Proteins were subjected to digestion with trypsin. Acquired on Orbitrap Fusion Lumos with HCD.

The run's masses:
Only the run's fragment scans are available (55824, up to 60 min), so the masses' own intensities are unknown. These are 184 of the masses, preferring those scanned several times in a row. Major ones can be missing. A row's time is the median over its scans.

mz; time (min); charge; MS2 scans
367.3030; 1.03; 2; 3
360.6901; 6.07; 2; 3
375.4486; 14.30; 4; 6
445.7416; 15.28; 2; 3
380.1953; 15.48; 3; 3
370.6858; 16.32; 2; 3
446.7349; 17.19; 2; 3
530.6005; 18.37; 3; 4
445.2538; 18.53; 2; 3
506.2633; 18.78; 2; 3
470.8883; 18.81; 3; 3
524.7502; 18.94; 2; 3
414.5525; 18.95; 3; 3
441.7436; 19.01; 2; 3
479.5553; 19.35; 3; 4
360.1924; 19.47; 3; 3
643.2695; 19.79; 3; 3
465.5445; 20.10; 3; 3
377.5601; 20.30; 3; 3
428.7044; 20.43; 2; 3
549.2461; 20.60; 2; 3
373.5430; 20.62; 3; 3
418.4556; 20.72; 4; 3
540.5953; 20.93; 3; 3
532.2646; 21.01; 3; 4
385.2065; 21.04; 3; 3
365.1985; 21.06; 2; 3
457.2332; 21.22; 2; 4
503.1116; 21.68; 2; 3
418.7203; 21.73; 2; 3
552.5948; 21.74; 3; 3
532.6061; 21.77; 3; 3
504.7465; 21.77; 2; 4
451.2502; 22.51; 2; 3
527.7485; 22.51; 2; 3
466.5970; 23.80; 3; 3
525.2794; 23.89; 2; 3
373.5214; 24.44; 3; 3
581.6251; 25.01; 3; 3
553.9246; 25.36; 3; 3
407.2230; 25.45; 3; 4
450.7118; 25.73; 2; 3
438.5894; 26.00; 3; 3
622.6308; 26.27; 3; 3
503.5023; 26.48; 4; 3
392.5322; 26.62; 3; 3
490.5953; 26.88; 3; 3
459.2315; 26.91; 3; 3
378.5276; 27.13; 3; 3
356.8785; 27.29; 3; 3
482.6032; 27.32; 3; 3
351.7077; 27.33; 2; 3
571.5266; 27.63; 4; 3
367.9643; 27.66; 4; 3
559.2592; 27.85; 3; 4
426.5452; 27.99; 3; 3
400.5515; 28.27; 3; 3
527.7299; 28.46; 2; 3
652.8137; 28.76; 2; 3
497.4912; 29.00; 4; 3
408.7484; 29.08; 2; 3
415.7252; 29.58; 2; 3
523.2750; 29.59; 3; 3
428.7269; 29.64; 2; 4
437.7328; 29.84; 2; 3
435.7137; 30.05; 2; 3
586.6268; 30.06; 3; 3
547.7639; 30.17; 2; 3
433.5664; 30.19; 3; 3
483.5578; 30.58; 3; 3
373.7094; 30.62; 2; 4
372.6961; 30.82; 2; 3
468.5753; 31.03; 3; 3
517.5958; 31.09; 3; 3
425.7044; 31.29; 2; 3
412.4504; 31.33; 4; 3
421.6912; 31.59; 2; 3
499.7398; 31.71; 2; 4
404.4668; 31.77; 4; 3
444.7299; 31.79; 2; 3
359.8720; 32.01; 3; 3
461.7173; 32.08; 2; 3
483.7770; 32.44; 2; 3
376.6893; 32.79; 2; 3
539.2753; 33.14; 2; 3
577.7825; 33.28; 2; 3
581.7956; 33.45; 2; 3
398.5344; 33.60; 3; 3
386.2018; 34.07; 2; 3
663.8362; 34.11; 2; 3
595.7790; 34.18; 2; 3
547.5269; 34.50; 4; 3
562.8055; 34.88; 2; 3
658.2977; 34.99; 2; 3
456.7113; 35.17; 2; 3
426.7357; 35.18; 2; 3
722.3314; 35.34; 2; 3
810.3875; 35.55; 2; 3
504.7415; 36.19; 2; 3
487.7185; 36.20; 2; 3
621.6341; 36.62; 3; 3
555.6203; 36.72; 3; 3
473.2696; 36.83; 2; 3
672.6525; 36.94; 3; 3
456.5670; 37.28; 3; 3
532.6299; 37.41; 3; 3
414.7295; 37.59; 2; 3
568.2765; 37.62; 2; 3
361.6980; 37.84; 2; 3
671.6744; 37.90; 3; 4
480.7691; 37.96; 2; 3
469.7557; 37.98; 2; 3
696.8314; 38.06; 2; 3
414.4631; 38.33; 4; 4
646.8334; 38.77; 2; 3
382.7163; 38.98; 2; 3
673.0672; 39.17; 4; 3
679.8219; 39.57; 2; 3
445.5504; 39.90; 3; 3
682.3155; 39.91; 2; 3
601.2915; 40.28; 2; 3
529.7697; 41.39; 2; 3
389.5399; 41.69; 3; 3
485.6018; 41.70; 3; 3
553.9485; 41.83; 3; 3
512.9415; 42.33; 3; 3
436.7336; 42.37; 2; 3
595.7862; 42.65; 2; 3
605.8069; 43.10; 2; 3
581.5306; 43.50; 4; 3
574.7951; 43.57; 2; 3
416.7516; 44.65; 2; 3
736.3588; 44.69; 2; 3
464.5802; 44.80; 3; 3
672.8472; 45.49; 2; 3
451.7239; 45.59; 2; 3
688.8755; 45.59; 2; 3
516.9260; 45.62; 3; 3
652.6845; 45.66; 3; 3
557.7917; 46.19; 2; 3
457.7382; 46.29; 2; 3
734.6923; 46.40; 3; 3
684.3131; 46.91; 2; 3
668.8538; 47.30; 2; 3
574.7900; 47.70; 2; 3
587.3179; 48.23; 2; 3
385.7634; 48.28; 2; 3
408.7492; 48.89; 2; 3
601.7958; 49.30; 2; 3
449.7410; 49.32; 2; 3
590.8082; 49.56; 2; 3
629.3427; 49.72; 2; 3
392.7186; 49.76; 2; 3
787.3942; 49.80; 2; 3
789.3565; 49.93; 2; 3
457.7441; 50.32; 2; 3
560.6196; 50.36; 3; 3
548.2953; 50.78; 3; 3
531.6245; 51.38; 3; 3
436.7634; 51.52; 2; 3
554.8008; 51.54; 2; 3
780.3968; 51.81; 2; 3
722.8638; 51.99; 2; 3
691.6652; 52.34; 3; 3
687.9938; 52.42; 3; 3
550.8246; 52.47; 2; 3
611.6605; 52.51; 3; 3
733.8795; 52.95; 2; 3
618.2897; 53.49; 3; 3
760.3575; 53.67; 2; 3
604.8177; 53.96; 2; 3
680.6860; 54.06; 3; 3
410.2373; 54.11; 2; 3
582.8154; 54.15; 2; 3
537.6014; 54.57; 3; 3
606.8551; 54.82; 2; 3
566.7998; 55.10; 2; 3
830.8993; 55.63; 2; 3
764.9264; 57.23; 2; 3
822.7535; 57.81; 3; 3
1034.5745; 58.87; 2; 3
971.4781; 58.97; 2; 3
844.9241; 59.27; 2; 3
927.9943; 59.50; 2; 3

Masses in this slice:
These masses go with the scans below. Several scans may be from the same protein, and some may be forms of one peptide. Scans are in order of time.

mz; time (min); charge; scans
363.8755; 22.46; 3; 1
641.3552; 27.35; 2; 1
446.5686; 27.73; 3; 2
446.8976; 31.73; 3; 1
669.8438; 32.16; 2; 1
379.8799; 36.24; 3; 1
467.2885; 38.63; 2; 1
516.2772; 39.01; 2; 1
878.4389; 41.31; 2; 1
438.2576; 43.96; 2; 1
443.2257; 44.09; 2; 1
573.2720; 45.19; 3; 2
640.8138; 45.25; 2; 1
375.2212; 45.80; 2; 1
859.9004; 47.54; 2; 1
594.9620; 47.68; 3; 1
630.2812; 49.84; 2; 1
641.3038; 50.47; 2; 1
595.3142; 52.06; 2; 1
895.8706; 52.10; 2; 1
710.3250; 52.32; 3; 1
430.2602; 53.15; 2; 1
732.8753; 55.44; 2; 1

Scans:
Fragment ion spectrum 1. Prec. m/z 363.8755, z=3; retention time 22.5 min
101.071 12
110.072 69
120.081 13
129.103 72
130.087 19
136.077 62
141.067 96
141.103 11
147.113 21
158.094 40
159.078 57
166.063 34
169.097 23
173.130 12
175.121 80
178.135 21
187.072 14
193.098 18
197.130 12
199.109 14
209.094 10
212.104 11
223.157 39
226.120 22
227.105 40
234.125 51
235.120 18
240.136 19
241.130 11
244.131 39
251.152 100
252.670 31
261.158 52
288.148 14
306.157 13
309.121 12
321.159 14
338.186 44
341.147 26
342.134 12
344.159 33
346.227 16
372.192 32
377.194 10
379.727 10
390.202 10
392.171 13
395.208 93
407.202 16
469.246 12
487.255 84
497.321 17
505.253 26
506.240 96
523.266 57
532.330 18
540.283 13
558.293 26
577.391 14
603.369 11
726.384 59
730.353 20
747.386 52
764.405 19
Annotation: 110.072 -> imm(H), 129.103 -> y1-H2O, 130.087 -> y1-NH3, 147.113 -> y1, 240.136 -> internal-PAA, 244.131 -> y4(2+), 261.158 -> y2, 306.157 -> internal-HPA, 341.147 -> internal-PEN, 346.227 -> b3-H2O, 372.192 -> y3-H2O, 377.194 -> internal-HPAA, 390.202 -> y3, 469.246 -> y4-H2O, 487.255 -> y4, 532.330 -> b5, 540.283 -> y5-H2O, 558.293 -> y5, 603.369 -> b6, 726.384 -> y7
Possible sequences:
  LLHPAAPENK, 95%

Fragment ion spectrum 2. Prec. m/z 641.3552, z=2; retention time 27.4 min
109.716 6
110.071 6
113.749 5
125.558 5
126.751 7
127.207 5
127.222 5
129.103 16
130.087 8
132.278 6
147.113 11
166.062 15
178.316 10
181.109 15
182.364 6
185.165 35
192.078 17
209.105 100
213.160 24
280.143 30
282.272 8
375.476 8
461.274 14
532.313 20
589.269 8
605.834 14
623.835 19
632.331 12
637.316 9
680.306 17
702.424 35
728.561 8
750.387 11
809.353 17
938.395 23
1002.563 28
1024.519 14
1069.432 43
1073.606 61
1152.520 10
Annotation: 110.071 -> imm(H), 129.103 -> y1-H2O, 130.087 -> y1-NH3, 147.113 -> y1, 181.109 -> a2, 209.105 -> b2, 280.143 -> b3, 461.274 -> y4, 532.313 -> y5, 605.834 -> y12(2+), 637.316 -> b7, 702.424 -> y7, 750.387 -> b8, 1002.563 -> y10, 1073.606 -> y11
Possible sequences:
  AHASNVGIASNIK, 99%

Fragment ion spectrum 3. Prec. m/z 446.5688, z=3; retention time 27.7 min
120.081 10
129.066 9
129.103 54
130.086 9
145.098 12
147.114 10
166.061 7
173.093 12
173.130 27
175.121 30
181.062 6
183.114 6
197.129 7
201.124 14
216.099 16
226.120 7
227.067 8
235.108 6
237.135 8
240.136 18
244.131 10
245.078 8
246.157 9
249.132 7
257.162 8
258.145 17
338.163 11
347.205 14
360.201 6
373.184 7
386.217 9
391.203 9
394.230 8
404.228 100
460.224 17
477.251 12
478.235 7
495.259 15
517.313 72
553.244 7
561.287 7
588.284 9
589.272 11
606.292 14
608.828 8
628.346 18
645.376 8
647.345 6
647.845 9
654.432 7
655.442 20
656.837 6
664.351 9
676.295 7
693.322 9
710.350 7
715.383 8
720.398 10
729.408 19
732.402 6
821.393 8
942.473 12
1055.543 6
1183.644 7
Annotation: 120.081 -> imm(F), 145.098 -> internal-TA-CO, 173.093 -> internal-TA, 175.121 -> y1, 216.099 -> internal-SQ, 226.120 -> b2-H2O, 235.108 -> internal-FS, 244.131 -> b2, 246.157 -> y2, 338.163 -> b6-H2O(2+), 347.205 -> y3, 373.184 -> b3-H2O, 386.217 -> y4-H2O, 391.203 -> b3, 404.228 -> y4, 460.224 -> b4-H2O, 478.235 -> b4, 517.313 -> y5, 588.284 -> b5-H2O, 589.272 -> b5-NH3, 606.292 -> b5, 628.346 -> y6-NH3, 645.376 -> y6, 676.295 -> b6-NH3, 693.322 -> b6, 715.383 -> y7-NH3, 732.402 -> y7, 821.393 -> b7
Possible sequences:
  KDFSQSQLGTAR, 99%

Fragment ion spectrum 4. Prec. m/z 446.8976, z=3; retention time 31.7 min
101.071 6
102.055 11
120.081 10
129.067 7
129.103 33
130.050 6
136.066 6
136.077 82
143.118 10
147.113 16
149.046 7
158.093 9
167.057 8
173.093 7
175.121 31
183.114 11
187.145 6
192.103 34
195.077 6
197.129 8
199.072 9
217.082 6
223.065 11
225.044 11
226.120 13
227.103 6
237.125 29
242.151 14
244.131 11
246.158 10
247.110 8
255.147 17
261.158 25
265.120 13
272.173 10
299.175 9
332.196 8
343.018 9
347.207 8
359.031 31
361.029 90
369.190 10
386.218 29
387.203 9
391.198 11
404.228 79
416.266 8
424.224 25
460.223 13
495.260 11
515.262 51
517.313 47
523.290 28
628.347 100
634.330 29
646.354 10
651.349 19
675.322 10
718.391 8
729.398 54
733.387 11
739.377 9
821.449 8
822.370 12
Compared with scan 3, the neutral mass is about 0.99 Da heavier. Shared peaks include that scan's b2, b3, y1, y2, y3, y4 and y5. Shifted by that mass: that scan's b7 to 822.370, y6 to 646.354, y7 to 733.387.
Annotation: 101.071 -> imm(Q), 120.081 -> imm(F), 158.093 -> y1-NH3, 175.121 -> y1, 226.120 -> b2-H2O, 227.103 -> b2-NH3, 244.131 -> b2, 246.158 -> y2, 347.207 -> y3, 386.218 -> y4-H2O, 387.203 -> y4-NH3, 391.198 -> b3, 404.228 -> y4, 460.223 -> b4-H2O, 517.313 -> y5, 628.347 -> y6-H2O, 646.354 -> y6, 675.322 -> b6-H2O, 733.387 -> y7, 822.370 -> b7
Possible sequences:
  KDFSQSQ[+0.9840]LGTAR, 98%

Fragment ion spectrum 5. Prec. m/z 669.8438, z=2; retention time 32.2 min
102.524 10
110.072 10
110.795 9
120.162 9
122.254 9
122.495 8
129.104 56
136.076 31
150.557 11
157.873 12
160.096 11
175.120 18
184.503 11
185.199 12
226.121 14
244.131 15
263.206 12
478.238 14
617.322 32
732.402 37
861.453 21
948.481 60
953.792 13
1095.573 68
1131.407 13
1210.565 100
Against scan 3, this peptide measures about 0.99 Da heavier. The peaks in common include scan 3's b2, b4, y1 and y7.
Annotation: 175.120 -> y1, 226.121 -> b2-H2O, 244.131 -> b2, 478.238 -> b4, 732.402 -> y7, 861.453 -> y8, 948.481 -> y9, 1210.565 -> y11
Possible sequences:
  KDFSQ[+0.9840]SQLGTAR, 98%

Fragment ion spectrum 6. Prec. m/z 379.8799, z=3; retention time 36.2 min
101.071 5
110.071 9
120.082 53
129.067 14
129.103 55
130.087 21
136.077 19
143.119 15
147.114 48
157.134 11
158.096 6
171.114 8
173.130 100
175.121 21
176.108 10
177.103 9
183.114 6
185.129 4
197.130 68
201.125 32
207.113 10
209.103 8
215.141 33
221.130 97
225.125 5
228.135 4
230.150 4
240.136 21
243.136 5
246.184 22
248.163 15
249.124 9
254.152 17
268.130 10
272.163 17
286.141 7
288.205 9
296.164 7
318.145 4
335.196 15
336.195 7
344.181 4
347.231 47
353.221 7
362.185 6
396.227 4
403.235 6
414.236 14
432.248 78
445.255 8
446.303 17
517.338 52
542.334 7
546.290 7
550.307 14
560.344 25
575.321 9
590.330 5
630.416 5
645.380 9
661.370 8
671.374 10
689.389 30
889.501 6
Annotation: 120.082 -> imm(F), 129.103 -> y1-H2O, 130.087 -> y1-NH3, 147.114 -> y1, 221.130 -> a2, 230.150 -> y2-H2O, 248.163 -> y2, 249.124 -> b2, 268.130 -> internal-PST-H2O, 272.163 -> y5-NH3(2+), 286.141 -> internal-PST, 318.145 -> b3-H2O, 335.196 -> y3, 336.195 -> y6-H2O(2+), 414.236 -> y4-H2O, 432.248 -> y4, 445.255 -> y8(2+), 542.334 -> y5-H2O, 560.344 -> y5, 671.374 -> y6-H2O, 689.389 -> y6, 889.501 -> y8
Possible sequences:
  TFSLEKPSTK, 99%

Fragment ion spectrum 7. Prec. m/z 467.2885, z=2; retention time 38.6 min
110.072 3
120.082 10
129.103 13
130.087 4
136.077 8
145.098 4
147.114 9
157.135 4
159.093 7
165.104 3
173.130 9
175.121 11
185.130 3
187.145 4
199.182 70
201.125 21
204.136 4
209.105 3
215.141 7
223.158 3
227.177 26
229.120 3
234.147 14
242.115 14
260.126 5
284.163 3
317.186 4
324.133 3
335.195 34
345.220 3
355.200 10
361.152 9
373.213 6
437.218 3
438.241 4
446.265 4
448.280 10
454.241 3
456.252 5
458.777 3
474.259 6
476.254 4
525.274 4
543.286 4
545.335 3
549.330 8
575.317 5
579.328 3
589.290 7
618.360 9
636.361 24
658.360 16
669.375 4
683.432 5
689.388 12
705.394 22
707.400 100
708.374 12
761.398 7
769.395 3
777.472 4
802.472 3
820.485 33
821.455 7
Annotation: 129.103 -> y1-H2O, 130.087 -> y1-NH3, 147.114 -> y1, 157.135 -> internal-LA-CO, 185.130 -> internal-LA, 187.145 -> internal-TI-CO, 199.182 -> a2, 215.141 -> internal-TI, 227.177 -> b2, 234.147 -> y2, 242.115 -> internal-AST-H2O, 260.126 -> internal-AST, 317.186 -> y3-H2O, 335.195 -> y3, 373.213 -> internal-LAST, 448.280 -> y4, 458.777 -> parent-NH3(2+), 549.330 -> y5, 636.361 -> y6, 689.388 -> y7-H2O, 707.400 -> y7, 802.472 -> y8-H2O, 820.485 -> y8
Possible sequences:
  ILASTITSK, 99%

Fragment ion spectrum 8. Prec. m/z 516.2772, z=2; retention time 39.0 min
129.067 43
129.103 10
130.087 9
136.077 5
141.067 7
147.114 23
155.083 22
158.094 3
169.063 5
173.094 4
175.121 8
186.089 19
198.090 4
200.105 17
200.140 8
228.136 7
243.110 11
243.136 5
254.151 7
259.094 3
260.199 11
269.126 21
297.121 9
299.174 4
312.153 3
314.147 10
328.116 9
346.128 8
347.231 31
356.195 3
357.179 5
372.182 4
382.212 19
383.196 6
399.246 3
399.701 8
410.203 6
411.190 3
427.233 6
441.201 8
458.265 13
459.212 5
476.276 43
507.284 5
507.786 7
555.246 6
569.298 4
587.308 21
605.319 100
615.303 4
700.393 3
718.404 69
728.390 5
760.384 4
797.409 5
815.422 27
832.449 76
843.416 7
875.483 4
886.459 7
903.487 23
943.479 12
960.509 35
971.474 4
Annotation: 129.067 -> b2, 129.103 -> y1-H2O, 130.087 -> y1-NH3, 147.114 -> y1, 158.094 -> internal-AN-CO, 186.089 -> internal-AN, 200.105 -> b3, 200.140 -> internal-NL-CO, 228.136 -> internal-NL, 243.110 -> internal-GAN, 243.136 -> internal-LE, 259.094 -> internal-EE, 260.199 -> y2, 297.121 -> b4-NH3, 299.174 -> internal-ANL, 314.147 -> b4, 328.116 -> internal-EES-H2O, 346.128 -> internal-EES, 347.231 -> y3, 356.195 -> internal-GANL, 357.179 -> internal-NLE, 372.182 -> internal-LEE, 410.203 -> b5-NH3, 427.233 -> b5, 458.265 -> y4-H2O, 459.212 -> internal-LEES, 476.276 -> y4, 587.308 -> y5-H2O, 605.319 -> y5, 700.393 -> y6-H2O, 718.404 -> y6, 815.422 -> y7-NH3, 832.449 -> y7, 886.459 -> y8-NH3, 903.487 -> y8, 943.479 -> y9-NH3, 960.509 -> y9
Possible sequences:
  AGANLEESIK, 99%

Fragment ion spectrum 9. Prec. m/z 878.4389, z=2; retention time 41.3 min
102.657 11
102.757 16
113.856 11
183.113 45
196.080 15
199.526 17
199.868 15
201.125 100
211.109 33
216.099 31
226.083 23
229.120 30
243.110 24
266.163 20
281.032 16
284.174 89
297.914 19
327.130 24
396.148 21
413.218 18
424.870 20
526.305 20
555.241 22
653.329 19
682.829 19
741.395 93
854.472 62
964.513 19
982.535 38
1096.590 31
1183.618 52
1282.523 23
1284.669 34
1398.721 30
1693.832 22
Annotation: 201.125 -> a2, 211.109 -> b2-H2O, 216.099 -> internal-NT, 229.120 -> b2, 243.110 -> internal-NQ, 266.163 -> y2-H2O, 284.174 -> y2, 413.218 -> y3, 526.305 -> y4, 555.241 -> b5-H2O, 741.395 -> y6, 854.472 -> y7, 964.513 -> y8-H2O, 982.535 -> y8, 1096.590 -> y9, 1183.618 -> y10, 1284.669 -> y11, 1398.721 -> y12
Possible sequences:
  EVENTSNQITNLEHK, 99%

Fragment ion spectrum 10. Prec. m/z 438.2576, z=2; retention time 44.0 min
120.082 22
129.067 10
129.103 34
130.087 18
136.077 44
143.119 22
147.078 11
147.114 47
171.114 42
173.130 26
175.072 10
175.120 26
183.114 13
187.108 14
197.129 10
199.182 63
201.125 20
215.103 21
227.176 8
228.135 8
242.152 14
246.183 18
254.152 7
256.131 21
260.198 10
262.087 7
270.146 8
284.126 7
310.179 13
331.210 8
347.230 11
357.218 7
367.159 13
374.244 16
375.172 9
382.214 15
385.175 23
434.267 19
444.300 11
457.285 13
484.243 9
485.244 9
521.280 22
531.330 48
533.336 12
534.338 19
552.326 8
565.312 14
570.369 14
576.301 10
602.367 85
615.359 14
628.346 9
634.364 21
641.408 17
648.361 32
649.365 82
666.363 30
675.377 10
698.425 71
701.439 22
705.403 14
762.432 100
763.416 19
Annotation: 129.103 -> y1-H2O, 130.087 -> y1-NH3, 143.119 -> a2, 147.114 -> y1, 171.114 -> b2, 242.152 -> b3, 260.198 -> y2, 357.218 -> y3-NH3, 374.244 -> y3, 375.172 -> internal-LM[+15.9949]N, 521.280 -> y4, 570.369 -> y5-CH4SO, 634.364 -> y5, 641.408 -> y6-CH4SO, 698.425 -> y7-CH4SO, 705.403 -> y6
Possible sequences:
  LGALM[+15.9949]NLK, 99%
Further peaks fit a co-eluting peptide: IIDVSTVK, 2+, precursor 437.77. Ions: 227.176 -> b2, 246.183 -> y2, 347.230 -> y3, 434.267 -> y4, 533.336 -> y5, 648.361 -> y6

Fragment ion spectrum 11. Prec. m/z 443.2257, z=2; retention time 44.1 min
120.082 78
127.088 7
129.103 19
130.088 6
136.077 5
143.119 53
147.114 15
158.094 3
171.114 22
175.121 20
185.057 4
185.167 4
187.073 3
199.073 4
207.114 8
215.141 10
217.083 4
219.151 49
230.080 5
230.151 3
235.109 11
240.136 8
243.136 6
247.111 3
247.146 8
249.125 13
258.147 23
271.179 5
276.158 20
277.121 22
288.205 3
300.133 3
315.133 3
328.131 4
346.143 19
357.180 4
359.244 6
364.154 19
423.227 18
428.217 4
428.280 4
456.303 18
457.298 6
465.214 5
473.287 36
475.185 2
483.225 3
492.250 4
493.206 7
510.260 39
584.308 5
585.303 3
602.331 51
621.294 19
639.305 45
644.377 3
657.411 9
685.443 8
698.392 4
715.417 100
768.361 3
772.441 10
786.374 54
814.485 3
Annotation: 120.082 -> imm(F), 129.103 -> y1-H2O, 130.088 -> y1-NH3, 147.114 -> y1, 219.151 -> a2, 247.146 -> b2, 258.147 -> y2-H2O, 276.158 -> y2, 346.143 -> internal-FES-H2O, 364.154 -> internal-FES, 423.227 -> y3, 492.250 -> y4-H2O, 510.260 -> y4, 621.294 -> y5-H2O, 639.305 -> y5, 768.361 -> y6-H2O, 786.374 -> y6
Possible sequences:
  VFESFEK, 99%

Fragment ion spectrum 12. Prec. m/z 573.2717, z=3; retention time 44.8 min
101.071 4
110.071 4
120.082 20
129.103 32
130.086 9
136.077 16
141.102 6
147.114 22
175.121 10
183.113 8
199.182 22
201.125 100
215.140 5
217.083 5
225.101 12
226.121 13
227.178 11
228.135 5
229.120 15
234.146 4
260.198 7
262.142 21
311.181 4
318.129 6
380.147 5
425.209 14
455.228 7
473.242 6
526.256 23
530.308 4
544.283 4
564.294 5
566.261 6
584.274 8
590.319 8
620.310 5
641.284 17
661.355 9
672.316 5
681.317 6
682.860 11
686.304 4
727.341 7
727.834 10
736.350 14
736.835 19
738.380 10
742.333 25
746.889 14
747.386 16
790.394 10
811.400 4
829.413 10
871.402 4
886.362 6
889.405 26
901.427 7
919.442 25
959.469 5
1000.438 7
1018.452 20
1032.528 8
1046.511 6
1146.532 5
Annotation: 101.071 -> imm(Q), 120.082 -> imm(F), 129.103 -> y1-H2O, 130.086 -> y1-NH3, 136.077 -> imm(Y), 147.114 -> y1, 201.125 -> a2, 217.083 -> internal-TD, 229.120 -> b2, 262.142 -> y2, 380.147 -> internal-DTY, 425.209 -> y3, 473.242 -> internal-TNKE, 526.256 -> y4, 641.284 -> y5, 672.316 -> y11-H2O(2+), 681.317 -> y11(2+), 736.350 -> y12-H2O(2+), 736.835 -> y12-NH3(2+), 742.333 -> y6, 811.400 -> b7-H2O, 829.413 -> b7, 871.402 -> y7-H2O, 889.405 -> y7, 959.469 -> b8-NH3, 1000.438 -> y8-H2O, 1018.452 -> y8, 1146.532 -> y9
Possible sequences:
  DLQTNKEFTDTYDK, 99%

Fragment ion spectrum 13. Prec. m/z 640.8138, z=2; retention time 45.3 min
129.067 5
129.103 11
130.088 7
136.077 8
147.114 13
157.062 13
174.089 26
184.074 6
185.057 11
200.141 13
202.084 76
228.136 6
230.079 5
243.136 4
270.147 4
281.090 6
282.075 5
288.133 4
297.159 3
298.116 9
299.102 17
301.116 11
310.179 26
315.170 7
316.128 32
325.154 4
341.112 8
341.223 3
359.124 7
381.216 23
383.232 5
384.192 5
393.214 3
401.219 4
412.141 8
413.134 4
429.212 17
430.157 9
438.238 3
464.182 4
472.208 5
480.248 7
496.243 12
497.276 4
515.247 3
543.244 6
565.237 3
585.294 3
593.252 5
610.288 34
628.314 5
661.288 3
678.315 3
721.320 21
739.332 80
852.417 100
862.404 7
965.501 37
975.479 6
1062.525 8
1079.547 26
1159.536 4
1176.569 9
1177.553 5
Annotation: 129.103 -> y1-H2O, 130.088 -> y1-NH3, 136.077 -> imm(Y), 147.114 -> y1, 174.089 -> a2, 184.074 -> b2-H2O, 185.057 -> b2-NH3, 200.141 -> internal-NL-CO, 202.084 -> b2, 228.136 -> internal-NL, 230.079 -> internal-ND, 243.136 -> internal-LE, 288.133 -> a3, 297.159 -> internal-SNL-H2O, 298.116 -> b3-H2O, 299.102 -> b3-NH3, 301.116 -> internal-NDA, 310.179 -> y2, 315.170 -> internal-SNL, 316.128 -> b3, 341.112 -> internal-END-H2O, 341.223 -> internal-NLL, 359.124 -> internal-END, 381.216 -> y3, 401.219 -> a4, 429.212 -> b4, 464.182 -> internal-NDAY, 472.208 -> internal-LEND, 496.243 -> y4, 610.288 -> y5, 721.320 -> y6-H2O, 739.332 -> y6, 852.417 -> y7, 965.501 -> y8, 1062.525 -> y9-NH3, 1079.547 -> y9
Possible sequences:
  NSNLLENDAYK, 99%

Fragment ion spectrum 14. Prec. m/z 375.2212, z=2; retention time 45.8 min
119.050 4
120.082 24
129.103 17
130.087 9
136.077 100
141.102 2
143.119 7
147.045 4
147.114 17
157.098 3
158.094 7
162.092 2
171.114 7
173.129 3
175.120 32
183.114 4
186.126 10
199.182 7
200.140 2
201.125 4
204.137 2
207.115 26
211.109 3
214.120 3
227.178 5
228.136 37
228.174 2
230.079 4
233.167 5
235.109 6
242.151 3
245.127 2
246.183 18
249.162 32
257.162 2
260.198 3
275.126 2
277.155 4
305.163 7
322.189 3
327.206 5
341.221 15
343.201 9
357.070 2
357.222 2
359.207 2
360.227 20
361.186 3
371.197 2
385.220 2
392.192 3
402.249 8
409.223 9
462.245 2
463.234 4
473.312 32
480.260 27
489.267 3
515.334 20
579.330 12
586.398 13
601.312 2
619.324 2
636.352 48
Annotation: 120.082 -> imm(F), 143.119 -> a2, 158.094 -> y1-NH3, 171.114 -> b2, 175.120 -> y1, 228.136 -> internal-GVA, 305.163 -> y2-NH3, 322.189 -> y2, 341.221 -> b4, 392.192 -> y3-NH3, 409.223 -> y3, 462.245 -> y4-H2O, 463.234 -> y4-NH3, 480.260 -> y4, 579.330 -> y5, 619.324 -> y6-NH3, 636.352 -> y6
Possible sequences:
  LGVASFR, 99%

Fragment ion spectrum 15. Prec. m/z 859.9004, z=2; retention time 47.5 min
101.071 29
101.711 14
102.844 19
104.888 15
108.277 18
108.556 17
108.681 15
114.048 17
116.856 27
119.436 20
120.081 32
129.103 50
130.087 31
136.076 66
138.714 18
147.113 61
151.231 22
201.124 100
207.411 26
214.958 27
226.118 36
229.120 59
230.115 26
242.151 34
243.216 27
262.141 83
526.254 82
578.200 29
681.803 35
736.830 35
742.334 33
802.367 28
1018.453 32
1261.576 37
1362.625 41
Relative to scan 12, this peptide measures about 0.99 Da heavier. The peaks in common include scan 12's b2, y1, y2, y4, y6 and y8. Shifted by that mass, divided by the ion's charge: that scan's y11(2+) to 681.803.
Annotation: 101.071 -> imm(Q), 120.081 -> imm(F), 129.103 -> y1-H2O, 130.087 -> y1-NH3, 136.076 -> imm(Y), 147.113 -> y1, 201.124 -> a2, 229.120 -> b2, 230.115 -> internal-QT, 242.151 -> internal-LQ, 262.141 -> y2, 526.254 -> y4, 681.803 -> y11(2+), 736.830 -> y12-H2O(2+), 742.334 -> y6, 802.367 -> y13(2+), 1018.453 -> y8, 1261.576 -> y10, 1362.625 -> y11
Possible sequences:
  DLQTN[+0.9840]KEFTDTYDK, 98%

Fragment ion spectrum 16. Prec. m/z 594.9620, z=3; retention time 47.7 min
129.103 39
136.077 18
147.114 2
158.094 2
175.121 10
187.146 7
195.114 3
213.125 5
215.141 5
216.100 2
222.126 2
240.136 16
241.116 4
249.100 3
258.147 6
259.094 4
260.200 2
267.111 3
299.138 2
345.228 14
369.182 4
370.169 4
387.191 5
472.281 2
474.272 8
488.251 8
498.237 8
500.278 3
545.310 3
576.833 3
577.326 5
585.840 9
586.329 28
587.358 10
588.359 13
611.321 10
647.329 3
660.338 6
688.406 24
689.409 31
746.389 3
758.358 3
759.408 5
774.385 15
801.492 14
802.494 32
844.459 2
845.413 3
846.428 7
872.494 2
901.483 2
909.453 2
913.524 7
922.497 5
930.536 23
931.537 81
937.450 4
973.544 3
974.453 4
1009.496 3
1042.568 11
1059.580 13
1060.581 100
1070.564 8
Annotation: 129.103 -> y1-H2O, 136.077 -> imm(Y), 147.114 -> y1, 260.200 -> y2, 498.237 -> b4, 500.278 -> y4-H2O, 611.321 -> b5, 647.329 -> y5, 746.389 -> a6, 758.358 -> y6-NH3, 774.385 -> b6, 846.428 -> y7, 909.453 -> a7, 937.450 -> b7, 1009.496 -> y8
Possible sequences:
  PREDIYYAQEEELK, 90%

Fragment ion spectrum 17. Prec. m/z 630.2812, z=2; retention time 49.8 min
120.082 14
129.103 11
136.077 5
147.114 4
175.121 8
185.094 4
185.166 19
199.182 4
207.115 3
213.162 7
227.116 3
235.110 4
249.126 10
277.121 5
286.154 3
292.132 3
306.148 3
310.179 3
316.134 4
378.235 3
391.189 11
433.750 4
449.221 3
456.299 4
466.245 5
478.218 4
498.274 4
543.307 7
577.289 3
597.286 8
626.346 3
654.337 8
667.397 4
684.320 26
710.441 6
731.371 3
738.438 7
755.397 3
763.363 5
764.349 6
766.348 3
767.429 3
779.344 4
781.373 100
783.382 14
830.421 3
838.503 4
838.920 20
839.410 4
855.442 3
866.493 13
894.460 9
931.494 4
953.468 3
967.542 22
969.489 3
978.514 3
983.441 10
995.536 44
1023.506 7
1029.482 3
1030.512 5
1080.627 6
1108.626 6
Annotation: 120.082 -> imm(F), 129.103 -> y1-H2O, 147.114 -> y1, 249.126 -> a2, 277.121 -> b2, 306.148 -> a3, 316.134 -> b3-H2O, 391.189 -> y3, 478.218 -> y4, 577.289 -> y5, 779.344 -> y7, 983.441 -> y9
Possible sequences:
  FEGFSDVSDEK, 90%
Further peaks fit a co-eluting peptide: VLSRPNAQELPSMYQR, 3+, precursor 630.33. Ions: 175.121 -> y1, 213.162 -> b2, 456.299 -> b4, 466.245 -> y3, 597.286 -> y4, 667.397 -> b6, 684.320 -> y5, 738.438 -> b7, 781.373 -> y6, 866.493 -> b8, 894.460 -> y7, 995.536 -> b9, 1023.506 -> y8, 1108.626 -> b10

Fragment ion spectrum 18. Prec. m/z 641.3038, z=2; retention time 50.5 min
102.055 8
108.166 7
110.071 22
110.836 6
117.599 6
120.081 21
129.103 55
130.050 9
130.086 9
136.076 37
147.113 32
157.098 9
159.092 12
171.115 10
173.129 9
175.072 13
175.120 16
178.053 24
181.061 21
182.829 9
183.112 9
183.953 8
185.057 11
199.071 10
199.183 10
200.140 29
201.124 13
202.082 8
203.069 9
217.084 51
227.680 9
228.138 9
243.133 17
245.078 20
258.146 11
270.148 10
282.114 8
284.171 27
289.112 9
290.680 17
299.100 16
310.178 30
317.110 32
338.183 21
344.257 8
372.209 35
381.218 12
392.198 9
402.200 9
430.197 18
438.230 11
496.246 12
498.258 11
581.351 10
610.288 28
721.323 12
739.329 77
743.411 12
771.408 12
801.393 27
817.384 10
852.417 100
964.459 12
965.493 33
Against scan 13, this peptide measures about 0.98 Da heavier. Recurring here: scan 13's y1, y2, y3, y4, y5, y6, y7 and y8. Moved by the same mass: that scan's b2 to 203.069, b3 to 317.110, b4 to 430.197.
Annotation: 102.055 -> imm(E), 129.103 -> y1-H2O, 130.086 -> y1-NH3, 136.076 -> imm(Y), 147.113 -> y1, 175.072 -> a2, 185.057 -> b2-H2O, 200.140 -> internal-NL-CO, 202.082 -> internal-SN, 203.069 -> b2, 228.138 -> internal-NL, 289.112 -> a3, 299.100 -> b3-H2O, 310.178 -> y2, 317.110 -> b3, 381.218 -> y3, 402.200 -> a4, 430.197 -> b4, 496.246 -> y4, 610.288 -> y5, 721.323 -> y6-H2O, 739.329 -> y6, 852.417 -> y7, 965.493 -> y8
Possible sequences:
  N[+0.9840]SNLLENDAYK, 85%
  NSN[+0.9840]LLENDAYK, 10%

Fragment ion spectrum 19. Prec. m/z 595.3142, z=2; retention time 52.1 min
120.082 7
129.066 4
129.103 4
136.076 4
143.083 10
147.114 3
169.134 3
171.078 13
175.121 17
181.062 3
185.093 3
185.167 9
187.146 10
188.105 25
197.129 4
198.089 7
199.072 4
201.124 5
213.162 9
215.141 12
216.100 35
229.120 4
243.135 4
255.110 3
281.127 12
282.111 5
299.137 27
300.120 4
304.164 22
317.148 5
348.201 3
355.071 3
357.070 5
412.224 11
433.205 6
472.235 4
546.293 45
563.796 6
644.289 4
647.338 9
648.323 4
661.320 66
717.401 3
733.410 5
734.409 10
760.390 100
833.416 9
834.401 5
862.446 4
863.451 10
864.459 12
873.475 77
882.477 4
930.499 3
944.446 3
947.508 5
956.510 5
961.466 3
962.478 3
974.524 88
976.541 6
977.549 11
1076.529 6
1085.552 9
Annotation: 175.121 -> y1, 185.167 -> internal-LV-CO, 187.146 -> internal-TL-CO, 188.105 -> a2, 197.129 -> internal-TL-H2O, 198.089 -> b2-H2O, 199.072 -> b2-NH3, 201.124 -> internal-DL-CO, 213.162 -> internal-LV, 215.141 -> internal-TL, 216.100 -> b2, 229.120 -> internal-DL, 243.135 -> internal-LQ[+0.9840], 299.137 -> b3-H2O, 300.120 -> b3-NH3, 304.164 -> y2, 317.148 -> b3, 412.224 -> b4-H2O, 433.205 -> y3, 546.293 -> y4, 644.289 -> y5-NH3, 661.320 -> y5, 760.390 -> y6, 873.475 -> y7, 956.510 -> y8-H2O, 974.524 -> y8
Possible sequences:
  NTTLVDLQ[+0.9840]ER, 99%

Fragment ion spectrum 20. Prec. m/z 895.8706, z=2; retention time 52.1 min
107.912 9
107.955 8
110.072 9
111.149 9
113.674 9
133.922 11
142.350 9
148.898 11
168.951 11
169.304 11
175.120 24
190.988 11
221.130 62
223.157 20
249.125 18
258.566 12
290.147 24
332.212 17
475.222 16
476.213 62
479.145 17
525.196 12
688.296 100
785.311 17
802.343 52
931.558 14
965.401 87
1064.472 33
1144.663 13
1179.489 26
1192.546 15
Annotation: 175.120 -> y1, 221.130 -> a2, 249.125 -> b2, 290.147 -> y2, 476.213 -> y4, 479.145 -> internal-DTM[+15.9949]D, 688.296 -> y6, 785.311 -> y7-NH3, 802.343 -> y7, 965.401 -> y8, 1064.472 -> y9, 1179.489 -> y10
Possible sequences:
  TFDTM[+15.9949]DVYNPDGQ[+0.9840]DR, 95%

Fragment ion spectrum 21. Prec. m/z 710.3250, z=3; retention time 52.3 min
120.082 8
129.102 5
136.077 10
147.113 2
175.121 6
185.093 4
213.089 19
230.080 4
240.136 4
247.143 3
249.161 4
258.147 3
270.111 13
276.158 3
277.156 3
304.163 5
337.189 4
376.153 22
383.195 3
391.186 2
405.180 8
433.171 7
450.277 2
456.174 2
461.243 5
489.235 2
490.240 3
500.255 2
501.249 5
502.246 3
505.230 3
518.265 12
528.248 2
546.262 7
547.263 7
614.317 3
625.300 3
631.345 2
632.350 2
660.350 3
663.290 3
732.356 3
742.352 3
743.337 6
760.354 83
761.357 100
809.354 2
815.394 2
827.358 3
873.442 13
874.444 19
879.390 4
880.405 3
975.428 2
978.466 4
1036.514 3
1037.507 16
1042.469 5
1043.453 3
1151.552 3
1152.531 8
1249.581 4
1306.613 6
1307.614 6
Annotation: 120.082 -> imm(F), 129.102 -> y1-H2O, 136.077 -> imm(Y), 147.113 -> y1, 240.136 -> b2-H2O, 258.147 -> b2, 276.158 -> y2, 391.186 -> y3, 405.180 -> b7-H2O(2+), 505.230 -> y4, 732.356 -> y6, 809.354 -> b7-H2O, 815.394 -> y7-CH4SO, 827.358 -> b7, 879.390 -> y7, 978.466 -> y8-CH4SO, 1042.469 -> y8
Possible sequences:
  EKNPNDEFIYM[+15.9949]NLNDEK, 90%

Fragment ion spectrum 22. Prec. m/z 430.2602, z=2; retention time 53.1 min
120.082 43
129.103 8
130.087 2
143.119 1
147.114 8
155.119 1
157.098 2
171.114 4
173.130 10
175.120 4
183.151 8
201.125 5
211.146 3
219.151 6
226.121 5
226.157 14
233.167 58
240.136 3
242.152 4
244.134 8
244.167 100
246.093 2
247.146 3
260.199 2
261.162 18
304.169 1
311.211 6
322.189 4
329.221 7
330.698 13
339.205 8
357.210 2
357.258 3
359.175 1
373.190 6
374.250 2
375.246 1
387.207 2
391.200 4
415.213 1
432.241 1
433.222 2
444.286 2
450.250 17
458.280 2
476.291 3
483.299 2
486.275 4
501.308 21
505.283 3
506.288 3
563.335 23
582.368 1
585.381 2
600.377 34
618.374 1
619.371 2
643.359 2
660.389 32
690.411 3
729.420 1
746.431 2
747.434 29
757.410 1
Relative to scan 10, the neutral mass is about 15.99 Da lighter. The peaks in common include that scan's b2, b3, y1 and y2. Moved by the same mass: that scan's y4 to 505.283, y5 to 618.374.
Annotation: 129.103 -> y1-H2O, 130.087 -> y1-NH3, 143.119 -> a2, 147.114 -> y1, 171.114 -> b2, 242.152 -> b3, 260.199 -> y2, 458.280 -> a5, 486.275 -> b5, 505.283 -> y4, 618.374 -> y5, 746.431 -> y7
Possible sequences:
  LGALMNLK, 90%

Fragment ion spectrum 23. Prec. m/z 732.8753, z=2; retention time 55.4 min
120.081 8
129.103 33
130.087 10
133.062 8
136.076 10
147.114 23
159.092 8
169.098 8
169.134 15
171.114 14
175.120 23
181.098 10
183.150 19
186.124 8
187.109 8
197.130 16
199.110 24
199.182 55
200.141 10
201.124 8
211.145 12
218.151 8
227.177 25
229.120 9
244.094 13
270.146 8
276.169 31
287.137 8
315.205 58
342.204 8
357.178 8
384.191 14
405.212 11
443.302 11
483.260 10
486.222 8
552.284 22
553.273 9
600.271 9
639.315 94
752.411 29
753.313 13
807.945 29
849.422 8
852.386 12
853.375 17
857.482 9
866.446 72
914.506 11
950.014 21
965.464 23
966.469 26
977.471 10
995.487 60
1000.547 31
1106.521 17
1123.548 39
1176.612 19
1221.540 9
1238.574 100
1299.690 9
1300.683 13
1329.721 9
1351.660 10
Annotation: 120.081 -> imm(F), 175.120 -> y1, 199.182 -> a2, 201.124 -> internal-IS, 227.177 -> b2, 229.120 -> internal-LD, 244.094 -> internal-DQ, 276.169 -> y2, 342.204 -> b3, 357.178 -> internal-LDQ, 405.212 -> y3, 486.222 -> internal-LDQE, 552.284 -> y4, 553.273 -> y9-H2O(2+), 639.315 -> y5, 849.422 -> y7-NH3, 866.446 -> y7, 977.471 -> y8-H2O, 995.487 -> y8, 1106.521 -> y9-NH3, 1123.548 -> y9, 1221.540 -> y10-NH3, 1238.574 -> y10, 1351.660 -> y11
Possible sequences:
  ILDQENISFETR, 99%

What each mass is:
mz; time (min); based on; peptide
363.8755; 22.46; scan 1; LLHPAAPENK
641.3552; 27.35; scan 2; AHASNVGIASNIK
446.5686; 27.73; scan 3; KDFSQSQLGTAR
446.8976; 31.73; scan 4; KDFSQSQ[+0.9840]LGTAR
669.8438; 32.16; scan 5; KDFSQ[+0.9840]SQLGTAR
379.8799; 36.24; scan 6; TFSLEKPSTK
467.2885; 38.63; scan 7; ILASTITSK
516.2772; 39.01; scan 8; AGANLEESIK
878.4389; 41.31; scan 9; EVENTSNQITNLEHK
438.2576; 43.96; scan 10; LGALM[+15.9949]NLK
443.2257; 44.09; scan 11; VFESFEK
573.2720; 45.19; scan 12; DLQTNKEFTDTYDK
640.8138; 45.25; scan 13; NSNLLENDAYK
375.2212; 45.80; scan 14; LGVASFR
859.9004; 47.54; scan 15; DLQTN[+0.9840]KEFTDTYDK
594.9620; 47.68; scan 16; PREDIYYAQEEELK
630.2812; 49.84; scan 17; FEGFSDVSDEK
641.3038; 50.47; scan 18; N[+0.9840]SNLLENDAYK (site uncertain)
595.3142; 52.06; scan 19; NTTLVDLQ[+0.9840]ER
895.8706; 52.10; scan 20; TFDTM[+15.9949]DVYNPDGQ[+0.9840]DR
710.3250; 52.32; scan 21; EKNPNDEFIYM[+15.9949]NLNDEK
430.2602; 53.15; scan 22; LGALMNLK
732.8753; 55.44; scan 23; ILDQENISFETR